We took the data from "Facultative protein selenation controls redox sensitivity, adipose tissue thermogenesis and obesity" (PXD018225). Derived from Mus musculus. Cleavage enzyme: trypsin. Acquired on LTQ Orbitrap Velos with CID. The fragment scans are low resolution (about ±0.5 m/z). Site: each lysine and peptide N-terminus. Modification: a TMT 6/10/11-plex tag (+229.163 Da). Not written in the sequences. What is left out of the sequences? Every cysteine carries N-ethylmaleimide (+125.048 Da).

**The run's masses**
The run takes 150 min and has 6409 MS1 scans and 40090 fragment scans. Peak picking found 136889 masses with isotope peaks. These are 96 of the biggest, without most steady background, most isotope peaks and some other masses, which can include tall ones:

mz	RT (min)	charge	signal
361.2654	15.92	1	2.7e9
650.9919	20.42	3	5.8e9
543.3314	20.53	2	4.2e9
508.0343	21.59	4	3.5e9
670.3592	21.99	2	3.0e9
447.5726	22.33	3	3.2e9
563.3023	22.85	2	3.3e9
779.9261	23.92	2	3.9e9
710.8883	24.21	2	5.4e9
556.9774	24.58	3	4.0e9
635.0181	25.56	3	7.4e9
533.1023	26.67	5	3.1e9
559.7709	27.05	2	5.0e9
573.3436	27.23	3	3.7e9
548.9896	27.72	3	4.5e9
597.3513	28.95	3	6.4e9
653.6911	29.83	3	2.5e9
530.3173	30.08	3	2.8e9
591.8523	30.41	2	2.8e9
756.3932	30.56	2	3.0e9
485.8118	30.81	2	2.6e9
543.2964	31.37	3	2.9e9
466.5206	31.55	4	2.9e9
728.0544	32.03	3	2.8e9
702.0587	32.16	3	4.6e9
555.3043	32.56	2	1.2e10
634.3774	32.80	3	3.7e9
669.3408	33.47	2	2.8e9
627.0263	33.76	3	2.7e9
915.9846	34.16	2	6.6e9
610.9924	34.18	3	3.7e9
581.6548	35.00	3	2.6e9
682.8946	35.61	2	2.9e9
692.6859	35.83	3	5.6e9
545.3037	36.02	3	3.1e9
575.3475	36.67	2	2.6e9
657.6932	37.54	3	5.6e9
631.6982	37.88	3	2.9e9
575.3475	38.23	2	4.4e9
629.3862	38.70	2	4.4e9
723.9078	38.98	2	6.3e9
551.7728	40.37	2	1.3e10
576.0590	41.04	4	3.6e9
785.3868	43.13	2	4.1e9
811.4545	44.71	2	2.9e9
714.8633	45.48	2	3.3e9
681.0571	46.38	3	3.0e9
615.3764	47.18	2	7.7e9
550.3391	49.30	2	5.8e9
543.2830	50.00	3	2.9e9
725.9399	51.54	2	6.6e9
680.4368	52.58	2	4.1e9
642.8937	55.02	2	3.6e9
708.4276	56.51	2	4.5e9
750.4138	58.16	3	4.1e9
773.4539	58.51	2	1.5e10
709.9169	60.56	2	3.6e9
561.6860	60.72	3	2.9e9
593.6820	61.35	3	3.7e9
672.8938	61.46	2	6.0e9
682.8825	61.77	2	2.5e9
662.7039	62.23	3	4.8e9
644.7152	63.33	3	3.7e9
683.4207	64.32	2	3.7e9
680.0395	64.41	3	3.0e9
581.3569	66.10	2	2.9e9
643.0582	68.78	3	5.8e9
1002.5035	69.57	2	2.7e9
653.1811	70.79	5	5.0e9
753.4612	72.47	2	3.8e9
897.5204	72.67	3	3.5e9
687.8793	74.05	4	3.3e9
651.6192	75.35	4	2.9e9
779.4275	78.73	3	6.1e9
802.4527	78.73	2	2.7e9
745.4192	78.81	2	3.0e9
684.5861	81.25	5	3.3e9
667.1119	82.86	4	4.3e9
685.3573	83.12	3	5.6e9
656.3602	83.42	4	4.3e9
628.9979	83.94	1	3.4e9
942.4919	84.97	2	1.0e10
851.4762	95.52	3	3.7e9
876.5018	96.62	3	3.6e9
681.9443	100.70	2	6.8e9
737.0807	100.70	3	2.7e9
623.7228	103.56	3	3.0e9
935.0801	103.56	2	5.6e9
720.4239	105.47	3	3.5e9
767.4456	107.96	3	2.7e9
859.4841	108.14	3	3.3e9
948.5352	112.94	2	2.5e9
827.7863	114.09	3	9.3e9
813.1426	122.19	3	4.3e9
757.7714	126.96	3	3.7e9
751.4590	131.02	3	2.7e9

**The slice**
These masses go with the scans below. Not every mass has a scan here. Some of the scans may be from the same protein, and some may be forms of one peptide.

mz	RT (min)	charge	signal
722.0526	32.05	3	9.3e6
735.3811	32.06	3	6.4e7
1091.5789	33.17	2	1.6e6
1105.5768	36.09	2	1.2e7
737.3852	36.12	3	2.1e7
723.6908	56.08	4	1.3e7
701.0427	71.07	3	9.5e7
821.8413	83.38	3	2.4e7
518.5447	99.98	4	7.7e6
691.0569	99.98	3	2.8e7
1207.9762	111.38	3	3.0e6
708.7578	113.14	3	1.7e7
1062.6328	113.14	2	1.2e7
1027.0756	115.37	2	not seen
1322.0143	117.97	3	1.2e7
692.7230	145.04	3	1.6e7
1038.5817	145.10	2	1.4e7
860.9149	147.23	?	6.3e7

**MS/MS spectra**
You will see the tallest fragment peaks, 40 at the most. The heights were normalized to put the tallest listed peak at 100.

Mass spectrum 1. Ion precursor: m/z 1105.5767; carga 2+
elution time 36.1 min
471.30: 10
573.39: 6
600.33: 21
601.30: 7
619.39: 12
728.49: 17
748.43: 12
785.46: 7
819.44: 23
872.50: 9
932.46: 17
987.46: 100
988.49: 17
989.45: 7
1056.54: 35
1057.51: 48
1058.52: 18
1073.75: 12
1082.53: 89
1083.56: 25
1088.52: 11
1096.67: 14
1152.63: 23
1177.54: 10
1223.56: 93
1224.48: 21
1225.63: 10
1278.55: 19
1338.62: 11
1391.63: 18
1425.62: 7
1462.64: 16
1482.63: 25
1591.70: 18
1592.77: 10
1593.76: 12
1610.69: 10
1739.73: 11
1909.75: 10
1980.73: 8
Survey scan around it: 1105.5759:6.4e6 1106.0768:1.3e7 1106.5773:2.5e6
Fragment annotation: [(471.30, "b3"), (600.33, "b4"), (619.39, "y3"), (728.49, "b5"), (748.43, "y4"), (785.46, "b6"), (819.44, "y5"), (872.50, "b7"), (932.46, "y6"), (987.46, "b8"), (988.49, "b8 isotope"), (1058.52, "b9"), (1096.67, "parent-H2O++"), (1152.63, "y8"), (1223.56, "y9"), (1224.48, "y9 isotope"), (1278.55, "b11"), (1338.62, "y10"), (1391.63, "b12"), (1425.62, "y11"), (1462.64, "b13"), (1482.63, "y12"), (1591.70, "b14"), (1593.76, "y13-NH3"), (1610.69, "y13"), (1739.73, "y14"), (1909.75, "y16")]
Sequences that fit:
  AGLEQGSDAGYLAES[+27.9949]QK (prob. 90%)
Protein: Trifunctional enzyme subunit alpha, mitochondrial (Hadha, Q8BMS1)

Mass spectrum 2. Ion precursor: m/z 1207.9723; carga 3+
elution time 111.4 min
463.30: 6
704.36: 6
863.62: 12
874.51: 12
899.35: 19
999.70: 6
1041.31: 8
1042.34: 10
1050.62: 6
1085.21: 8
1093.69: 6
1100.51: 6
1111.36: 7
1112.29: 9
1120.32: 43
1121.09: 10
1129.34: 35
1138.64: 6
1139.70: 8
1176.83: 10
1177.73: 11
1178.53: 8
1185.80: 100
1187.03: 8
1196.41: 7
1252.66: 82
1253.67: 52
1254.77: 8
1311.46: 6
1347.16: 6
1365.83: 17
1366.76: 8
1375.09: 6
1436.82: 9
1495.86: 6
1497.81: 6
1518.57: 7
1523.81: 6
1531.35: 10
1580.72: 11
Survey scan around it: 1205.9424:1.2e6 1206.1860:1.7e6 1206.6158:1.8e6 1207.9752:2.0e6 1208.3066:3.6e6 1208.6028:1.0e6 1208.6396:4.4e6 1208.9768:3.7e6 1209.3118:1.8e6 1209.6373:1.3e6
Fragment annotation: [(463.30, "y2"), (704.36, "y5"), (863.62, "b12++"), (874.51, "b6"), (899.35, "b13++"), (999.70, "b15++"), (1041.31, "b16-H2O++ or b16-NH3++"), (1093.69, "b17++"), (1100.51, "b8"), (1129.34, "b18++"), (1138.64, "y9-NH3"), (1176.83, "b19-H2O++"), (1185.80, "b19++"), (1252.66, "y10"), (1253.67, "y10 isotope"), (1365.83, "y11"), (1366.76, "y11 isotope"), (1436.82, "y12"), (1518.57, "y26++"), (1523.81, "y13"), (1580.72, "b27++")]
Sequences that fit:
  EVESVTPEHCIFASNTSALPIN[-17.0265]QIAAVSK (prob. 25%)
  EVESVTPEHCIFASNTSALPINQ[-17.0265]IAAVSK (prob. 10%)
Protein: Trifunctional enzyme subunit alpha, mitochondrial (Hadha, Q8BMS1), if the peptide is right

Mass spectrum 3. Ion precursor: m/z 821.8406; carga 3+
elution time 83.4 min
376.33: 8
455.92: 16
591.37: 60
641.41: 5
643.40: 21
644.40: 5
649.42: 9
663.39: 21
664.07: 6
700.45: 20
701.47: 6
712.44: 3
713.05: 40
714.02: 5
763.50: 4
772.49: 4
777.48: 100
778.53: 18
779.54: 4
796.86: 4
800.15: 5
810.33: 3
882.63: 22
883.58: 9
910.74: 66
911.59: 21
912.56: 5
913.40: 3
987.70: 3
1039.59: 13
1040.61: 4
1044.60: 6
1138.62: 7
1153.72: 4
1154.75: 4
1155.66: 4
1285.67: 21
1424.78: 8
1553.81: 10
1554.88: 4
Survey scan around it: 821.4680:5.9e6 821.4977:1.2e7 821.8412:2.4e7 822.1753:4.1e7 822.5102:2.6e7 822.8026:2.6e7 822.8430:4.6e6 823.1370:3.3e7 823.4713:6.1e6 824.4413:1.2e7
Fragment annotation: [(376.33, "y1"), (455.92, "y7++"), (643.40, "y4"), (644.40, "y4 isotope"), (663.39, "b8++"), (700.45, "y5"), (713.05, "b9++"), (777.48, "b10++"), (882.63, "b12++"), (910.74, "y7"), (911.59, "y7 isotope"), (987.70, "b5"), (1039.59, "y8"), (1040.61, "y8 isotope"), (1044.60, "b16++"), (1138.62, "y9"), (1424.78, "b9"), (1553.81, "b10"), (1554.88, "b10 isotope")]
Sequences that fit:
  KMGLVD[-18.0106]QLVEPLGPGIK (prob. 35%)
Protein: Trifunctional enzyme subunit alpha, mitochondrial (Hadha, Q8BMS1), if the peptide is right

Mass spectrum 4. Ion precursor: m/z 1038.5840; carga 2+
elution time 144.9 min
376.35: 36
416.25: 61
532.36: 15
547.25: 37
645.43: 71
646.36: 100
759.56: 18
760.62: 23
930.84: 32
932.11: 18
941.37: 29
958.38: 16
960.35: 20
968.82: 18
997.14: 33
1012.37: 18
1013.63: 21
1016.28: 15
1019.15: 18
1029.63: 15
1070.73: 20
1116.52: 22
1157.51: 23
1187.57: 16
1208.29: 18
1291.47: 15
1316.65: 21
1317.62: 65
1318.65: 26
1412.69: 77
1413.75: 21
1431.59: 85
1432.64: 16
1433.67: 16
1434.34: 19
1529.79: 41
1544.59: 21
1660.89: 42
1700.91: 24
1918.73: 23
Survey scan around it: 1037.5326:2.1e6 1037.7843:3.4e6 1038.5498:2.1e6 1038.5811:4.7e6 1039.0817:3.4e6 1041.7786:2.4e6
Fragment annotation: [(376.35, "y1"), (416.25, "b2"), (532.36, "y3"), (547.25, "b3"), (645.43, "y4"), (646.36, "b4"), (759.56, "b5"), (760.62, "y5"), (941.37, "b7"), (1029.63, "parent-H2O++"), (1187.57, "b9"), (1316.65, "b10"), (1317.62, "y10"), (1318.65, "y10 isotope"), (1431.59, "b11"), (1432.64, "b11 isotope"), (1529.79, "y12"), (1544.59, "b12"), (1660.89, "y13"), (1700.91, "b14")]
Sequences that fit:
  ADMVIE[-18.0106]AVFEDLGVK (prob. 85%)
Protein: Trifunctional enzyme subunit alpha, mitochondrial (Hadha, Q8BMS1)

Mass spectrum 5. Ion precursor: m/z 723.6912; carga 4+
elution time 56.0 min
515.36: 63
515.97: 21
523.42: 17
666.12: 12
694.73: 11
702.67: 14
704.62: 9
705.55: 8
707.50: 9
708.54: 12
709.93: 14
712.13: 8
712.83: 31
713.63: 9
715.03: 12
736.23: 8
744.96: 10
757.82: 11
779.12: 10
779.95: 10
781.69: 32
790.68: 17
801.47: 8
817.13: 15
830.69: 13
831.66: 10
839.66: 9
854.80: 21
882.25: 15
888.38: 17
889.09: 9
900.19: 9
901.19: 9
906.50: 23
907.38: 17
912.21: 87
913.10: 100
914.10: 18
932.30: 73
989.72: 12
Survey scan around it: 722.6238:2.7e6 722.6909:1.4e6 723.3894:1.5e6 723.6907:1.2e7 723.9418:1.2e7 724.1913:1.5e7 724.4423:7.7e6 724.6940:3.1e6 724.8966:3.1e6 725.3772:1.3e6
Fragment annotation: [(515.36, "b5++"), (523.42, "y2"), (702.67, "y10++"), (744.96, "b10++"), (781.69, "y12++"), (801.47, "b11++"), (932.30, "y15++"), (989.72, "y16++")]
Sequences that fit:
  TLLKDTTVTGLGR[+14.0157]GQQQVFK (prob. 80%)
Protein: Trifunctional enzyme subunit alpha, mitochondrial (Hadha, Q8BMS1), if the peptide is right

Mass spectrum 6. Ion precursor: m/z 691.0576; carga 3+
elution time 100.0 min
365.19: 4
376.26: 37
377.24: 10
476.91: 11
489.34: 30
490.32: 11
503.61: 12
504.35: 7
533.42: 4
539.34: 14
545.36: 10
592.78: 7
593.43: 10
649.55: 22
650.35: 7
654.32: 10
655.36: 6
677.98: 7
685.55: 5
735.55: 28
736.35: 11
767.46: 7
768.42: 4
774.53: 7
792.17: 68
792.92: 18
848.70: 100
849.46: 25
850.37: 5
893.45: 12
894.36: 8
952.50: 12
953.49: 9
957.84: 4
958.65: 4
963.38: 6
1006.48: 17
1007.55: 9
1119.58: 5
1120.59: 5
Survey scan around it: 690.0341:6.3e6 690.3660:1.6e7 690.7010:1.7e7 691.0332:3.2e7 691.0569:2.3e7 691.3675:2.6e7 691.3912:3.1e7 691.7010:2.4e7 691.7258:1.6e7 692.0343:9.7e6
Fragment annotation: [(376.26, "y1"), (377.24, "y1 isotope"), (476.91, "y6++"), (503.61, "b7++"), (533.42, "y7++"), (539.34, "y2"), (545.36, "b3"), (654.32, "y3"), (655.36, "y3 isotope"), (767.46, "y4"), (768.42, "y4 isotope"), (848.70, "b13++"), (893.45, "b6"), (894.36, "b6 isotope"), (952.50, "y6"), (1006.48, "b7"), (1007.55, "b7 isotope"), (1119.58, "b8")]
Sequences that fit:
  DSIFSNLIGQLDYK (prob. 99%)
Protein: Trifunctional enzyme subunit alpha, mitochondrial (Hadha, Q8BMS1)

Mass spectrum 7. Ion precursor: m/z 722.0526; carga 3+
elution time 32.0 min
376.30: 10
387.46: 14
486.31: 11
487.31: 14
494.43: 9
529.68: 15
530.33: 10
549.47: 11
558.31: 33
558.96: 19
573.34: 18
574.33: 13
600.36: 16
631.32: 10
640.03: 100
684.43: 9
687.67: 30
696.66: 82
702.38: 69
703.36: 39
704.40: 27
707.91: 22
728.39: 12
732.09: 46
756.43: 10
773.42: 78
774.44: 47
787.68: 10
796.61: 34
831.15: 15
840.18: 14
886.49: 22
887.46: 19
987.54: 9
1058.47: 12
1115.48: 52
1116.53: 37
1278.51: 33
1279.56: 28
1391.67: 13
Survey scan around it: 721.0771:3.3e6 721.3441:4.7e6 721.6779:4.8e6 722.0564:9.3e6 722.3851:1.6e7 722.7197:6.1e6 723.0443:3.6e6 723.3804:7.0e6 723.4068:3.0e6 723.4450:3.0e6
Relative to scan 1, the neutral mass is about 46.00 Da lighter. Shared peaks include that scan's b4, b5, b8, b9, b11 and b12. Moved by the same mass: that scan's y3 to 573.34, y4 to 702.38, y5 to 773.42, y6 to 886.49.
Fragment annotation: [(376.30, "y1"), (387.46, "y5++"), (486.31, "y2-H2O"), (487.31, "y2-NH3"), (494.43, "b8++"), (529.68, "b9++"), (549.47, "b10-H2O++"), (558.31, "b10++"), (573.34, "y3"), (600.36, "b4"), (640.03, "b11++"), (684.43, "y4-H2O"), (696.66, "b12++"), (702.38, "y4"), (703.36, "y4 isotope"), (728.39, "b5"), (732.09, "b13++"), (756.43, "y5-NH3"), (773.42, "y5"), (774.44, "y5 isotope"), (796.61, "b14++"), (831.15, "b15++"), (886.49, "y6"), (987.54, "b8"), (1058.47, "b9"), (1115.48, "b10"), (1116.53, "b10 isotope"), (1278.51, "b11"), (1279.56, "b11 isotope"), (1391.67, "b12")]
Sequences that fit:
  AGLEQGSDAGYLAES[-18.0106]QK (prob. 75%)
  AGLEQGSDAGYLAE[-18.0106]SQK (prob. 15%)
Protein: Trifunctional enzyme subunit alpha, mitochondrial (Hadha, Q8BMS1)

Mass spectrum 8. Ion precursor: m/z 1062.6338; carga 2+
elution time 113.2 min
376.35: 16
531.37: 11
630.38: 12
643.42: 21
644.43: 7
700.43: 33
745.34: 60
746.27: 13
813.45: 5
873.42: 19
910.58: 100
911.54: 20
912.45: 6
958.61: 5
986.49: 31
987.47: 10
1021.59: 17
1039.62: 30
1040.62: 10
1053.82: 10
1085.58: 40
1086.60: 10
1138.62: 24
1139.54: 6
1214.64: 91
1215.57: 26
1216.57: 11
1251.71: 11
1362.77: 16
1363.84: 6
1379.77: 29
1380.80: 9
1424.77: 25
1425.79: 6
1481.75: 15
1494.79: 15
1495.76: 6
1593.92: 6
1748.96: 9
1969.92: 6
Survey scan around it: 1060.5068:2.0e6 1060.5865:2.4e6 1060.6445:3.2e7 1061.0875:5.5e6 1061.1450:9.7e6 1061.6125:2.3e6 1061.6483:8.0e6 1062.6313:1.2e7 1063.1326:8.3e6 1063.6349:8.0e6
Fragment annotation: [(376.35, "y1"), (531.37, "b3"), (630.38, "b4"), (643.42, "y4"), (644.43, "y4 isotope"), (700.43, "y5"), (745.34, "b5"), (746.27, "b5 isotope"), (813.45, "y6"), (873.42, "b6"), (910.58, "y7"), (911.54, "y7 isotope"), (958.61, "a7"), (986.49, "b7"), (987.47, "b7 isotope"), (1021.59, "y8-H2O"), (1039.62, "y8"), (1040.62, "y8 isotope"), (1053.82, "parent-H2O++"), (1085.58, "b8"), (1086.60, "b8 isotope"), (1138.62, "y9"), (1139.54, "y9 isotope"), (1214.64, "b9"), (1215.57, "b9 isotope"), (1251.71, "y10"), (1362.77, "y11-NH3"), (1363.84, "y11-NH3 isotope"), (1379.77, "y11"), (1380.80, "y11 isotope"), (1424.77, "b11"), (1425.79, "b11 isotope"), (1481.75, "b12"), (1494.79, "y12"), (1495.76, "y12 isotope"), (1593.92, "y13"), (1748.96, "b15")]
Sequences that fit:
  MGLVDQLVEPLGPGIK (prob. 99%)
Protein: Trifunctional enzyme subunit alpha, mitochondrial (Hadha, Q8BMS1)

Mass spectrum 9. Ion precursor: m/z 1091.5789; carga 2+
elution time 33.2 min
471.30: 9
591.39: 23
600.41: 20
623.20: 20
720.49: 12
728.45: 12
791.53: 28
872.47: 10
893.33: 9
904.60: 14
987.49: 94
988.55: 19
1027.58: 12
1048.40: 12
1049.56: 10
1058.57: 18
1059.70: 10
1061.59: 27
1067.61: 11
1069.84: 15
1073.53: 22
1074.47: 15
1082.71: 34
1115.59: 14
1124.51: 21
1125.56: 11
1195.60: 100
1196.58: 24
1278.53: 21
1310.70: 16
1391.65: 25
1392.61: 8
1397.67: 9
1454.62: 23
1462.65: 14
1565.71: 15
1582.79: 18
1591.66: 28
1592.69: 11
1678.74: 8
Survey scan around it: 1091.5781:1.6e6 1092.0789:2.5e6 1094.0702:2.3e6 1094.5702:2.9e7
Compared with scan 1, the neutral mass is about 28.00 Da lighter. The peaks in common include scan 1's b5, b7, b8, b9, b11, b12, b13 and b14. Moved by the same mass: scan 1's y3 to 591.39, y4 to 720.49, y5 to 791.53, y6 to 904.60, y8 to 1124.51.
Fragment annotation: [(471.30, "b3"), (591.39, "y3"), (600.41, "b4"), (720.49, "y4"), (728.45, "b5"), (791.53, "y5"), (872.47, "b7"), (904.60, "y6"), (987.49, "b8"), (988.55, "b8 isotope"), (1058.57, "b9"), (1059.70, "b9 isotope"), (1067.61, "y7"), (1082.71, "parent-H2O++"), (1115.59, "b10"), (1124.51, "y8"), (1125.56, "y8 isotope"), (1195.60, "y9"), (1196.58, "y9 isotope"), (1278.53, "b11"), (1310.70, "y10"), (1391.65, "b12"), (1392.61, "b12 isotope"), (1397.67, "y11"), (1454.62, "y12"), (1462.65, "b13"), (1565.71, "y13-NH3"), (1582.79, "y13"), (1591.66, "b14"), (1592.69, "b14 isotope"), (1678.74, "b15")]
Sequences that fit:
  AGLEQGSDAGYLAESQK (prob. 99%)
Protein: Trifunctional enzyme subunit alpha, mitochondrial (Hadha, Q8BMS1)

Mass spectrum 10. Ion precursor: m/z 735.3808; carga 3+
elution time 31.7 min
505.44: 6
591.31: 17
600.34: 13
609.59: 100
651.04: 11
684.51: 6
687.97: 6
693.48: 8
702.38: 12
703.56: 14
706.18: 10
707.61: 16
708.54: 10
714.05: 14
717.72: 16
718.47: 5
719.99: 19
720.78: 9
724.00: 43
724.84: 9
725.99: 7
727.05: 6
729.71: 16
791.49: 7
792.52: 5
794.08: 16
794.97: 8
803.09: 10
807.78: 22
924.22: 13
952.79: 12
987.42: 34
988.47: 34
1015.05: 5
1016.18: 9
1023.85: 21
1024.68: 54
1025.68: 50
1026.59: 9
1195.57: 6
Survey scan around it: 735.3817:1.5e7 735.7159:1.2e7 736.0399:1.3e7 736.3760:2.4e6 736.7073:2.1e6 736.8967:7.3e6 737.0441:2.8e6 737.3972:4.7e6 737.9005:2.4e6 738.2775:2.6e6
Fragment annotation: [(505.44, "b8++"), (591.31, "y3"), (600.34, "b4"), (651.04, "b11++"), (702.38, "y4-H2O"), (707.61, "b12++"), (791.49, "y5"), (794.08, "y13-H2O++"), (803.09, "y13++"), (807.78, "b14++"), (924.22, "y15++"), (952.79, "y16++"), (1195.57, "y9")]
Sequences that fit:
  AGLEQGSDAGYLAESQK and a sodium ion in place of a proton (+21.982 Da), position not fixed by the fragments (prob. 40%)
Protein: Trifunctional enzyme subunit alpha, mitochondrial (Hadha, Q8BMS1), if the peptide is right

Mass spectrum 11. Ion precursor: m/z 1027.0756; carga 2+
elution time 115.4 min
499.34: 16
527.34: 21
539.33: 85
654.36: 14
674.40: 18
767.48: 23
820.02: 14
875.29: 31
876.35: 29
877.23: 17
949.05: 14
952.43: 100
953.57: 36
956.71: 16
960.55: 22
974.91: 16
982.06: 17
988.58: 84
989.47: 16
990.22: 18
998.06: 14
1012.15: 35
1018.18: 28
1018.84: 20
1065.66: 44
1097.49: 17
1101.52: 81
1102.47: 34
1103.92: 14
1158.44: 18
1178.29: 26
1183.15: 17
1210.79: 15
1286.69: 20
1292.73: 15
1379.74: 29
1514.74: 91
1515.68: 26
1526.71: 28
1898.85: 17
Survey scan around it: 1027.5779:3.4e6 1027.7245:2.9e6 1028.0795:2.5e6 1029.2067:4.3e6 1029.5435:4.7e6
Against scan 6, this peptide measures about 18.01 Da lighter. Shared peaks include scan 6's y2, y3, y4 and y6. Moved by the same mass: scan 6's b3 to 527.34, b6 to 875.29, b7 to 988.58, b8 to 1101.52.
Fragment annotation: [(499.34, "a3"), (527.34, "b3"), (539.33, "y2"), (654.36, "y3"), (674.40, "b4"), (767.48, "y4"), (875.29, "b6"), (952.43, "y6"), (953.57, "y6 isotope"), (960.55, "a7"), (988.58, "b7"), (989.47, "b7 isotope"), (1018.18, "parent-H2O++"), (1018.84, "parent-NH3++"), (1065.66, "y7"), (1101.52, "b8"), (1102.47, "b8 isotope"), (1158.44, "b9"), (1286.69, "b10"), (1292.73, "y9"), (1379.74, "y10"), (1514.74, "b12"), (1515.68, "b12 isotope"), (1526.71, "y11")]
Sequences that fit:
  D[-18.0106]SIFSNLIGQLDYK (prob. 60%)
  DS[-18.0106]IFSNLIGQLDYK (prob. 25%)
Protein: Trifunctional enzyme subunit alpha, mitochondrial (Hadha, Q8BMS1)

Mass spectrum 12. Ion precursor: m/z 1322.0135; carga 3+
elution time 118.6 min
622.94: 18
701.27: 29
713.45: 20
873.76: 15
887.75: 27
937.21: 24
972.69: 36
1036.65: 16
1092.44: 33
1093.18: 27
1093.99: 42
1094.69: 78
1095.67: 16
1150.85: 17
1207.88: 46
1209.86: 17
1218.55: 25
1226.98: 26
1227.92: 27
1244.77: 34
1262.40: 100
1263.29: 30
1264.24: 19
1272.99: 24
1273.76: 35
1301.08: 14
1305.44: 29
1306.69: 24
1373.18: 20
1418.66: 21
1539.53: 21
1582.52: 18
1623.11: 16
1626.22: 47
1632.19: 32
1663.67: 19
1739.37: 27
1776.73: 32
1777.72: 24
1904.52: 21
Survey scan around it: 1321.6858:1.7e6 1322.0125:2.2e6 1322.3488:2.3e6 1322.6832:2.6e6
Fragment annotation: [(622.94, "b8++"), (701.27, "y6"), (713.45, "b5"), (887.75, "b12++"), (937.21, "b13++"), (972.69, "b14++"), (1036.65, "b16++"), (1093.99, "b17++"), (1150.85, "b18++"), (1207.88, "b19++"), (1218.55, "y10"), (1244.77, "b8"), (1272.99, "b20++"), (1305.44, "y11"), (1373.18, "b22++"), (1418.66, "y12"), (1582.52, "y26++"), (1626.22, "y27++"), (1632.19, "b26++"), (1663.67, "y14"), (1776.73, "y15"), (1777.72, "y15 isotope")]
Sequences that fit:
  SAVLISSKPGCFVAGADINMLSSCTTPQEATR via the M+1 peak (prob. 85%)
Protein: Trifunctional enzyme subunit alpha, mitochondrial (Hadha, Q8BMS1)

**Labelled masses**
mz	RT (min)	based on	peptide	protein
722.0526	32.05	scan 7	AGLEQGSDAGYLAES[-18.0106]QK (site uncertain)	Hadha
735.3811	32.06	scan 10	AGLEQGSDAGYLAESQK and a sodium ion in place of a proton (+21.982 Da), position not fixed by the fragments (only a guess)	Hadha, if the peptide is right
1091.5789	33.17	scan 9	AGLEQGSDAGYLAESQK	Hadha
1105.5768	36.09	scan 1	AGLEQGSDAGYLAES[+27.9949]QK	Hadha
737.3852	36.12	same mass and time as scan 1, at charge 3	AGLEQGSDAGYLAES[+27.9949]QK	Hadha
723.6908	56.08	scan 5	TLLKDTTVTGLGR[+14.0157]GQQQVFK (uncertain)	Hadha, if the peptide is right
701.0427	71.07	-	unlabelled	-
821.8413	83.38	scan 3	KMGLVD[-18.0106]QLVEPLGPGIK (only a guess)	Hadha, if the peptide is right
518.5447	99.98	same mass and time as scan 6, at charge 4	DSIFSNLIGQLDYK	Hadha
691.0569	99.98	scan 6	DSIFSNLIGQLDYK	Hadha
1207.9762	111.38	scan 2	EVESVTPEHCIFASNTSALPIN[-17.0265]QIAAVSK (only a guess)	Hadha, if the peptide is right
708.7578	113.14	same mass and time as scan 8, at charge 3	MGLVDQLVEPLGPGIK	Hadha
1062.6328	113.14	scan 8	MGLVDQLVEPLGPGIK	Hadha
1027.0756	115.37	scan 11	D[-18.0106]SIFSNLIGQLDYK (site uncertain)	Hadha
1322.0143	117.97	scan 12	SAVLISSKPGCFVAGADINMLSSCTTPQEATR via the M+1 peak	Hadha
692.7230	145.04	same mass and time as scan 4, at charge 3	ADMVIE[-18.0106]AVFEDLGVK	Hadha
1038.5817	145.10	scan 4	ADMVIE[-18.0106]AVFEDLGVK	Hadha
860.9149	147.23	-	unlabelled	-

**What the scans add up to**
- Scans 1, 4, 6, 7, 8, 9, 11 and 12: 5 peptides of Trifunctional enzyme subunit alpha, mitochondrial (Hadha, Q8BMS1). These scans cover residues 87-118, 215-230, 310-326, 423-436 and 441-455 of its 763 residues. Scans 2, 3, 5 and 10 may belong here too.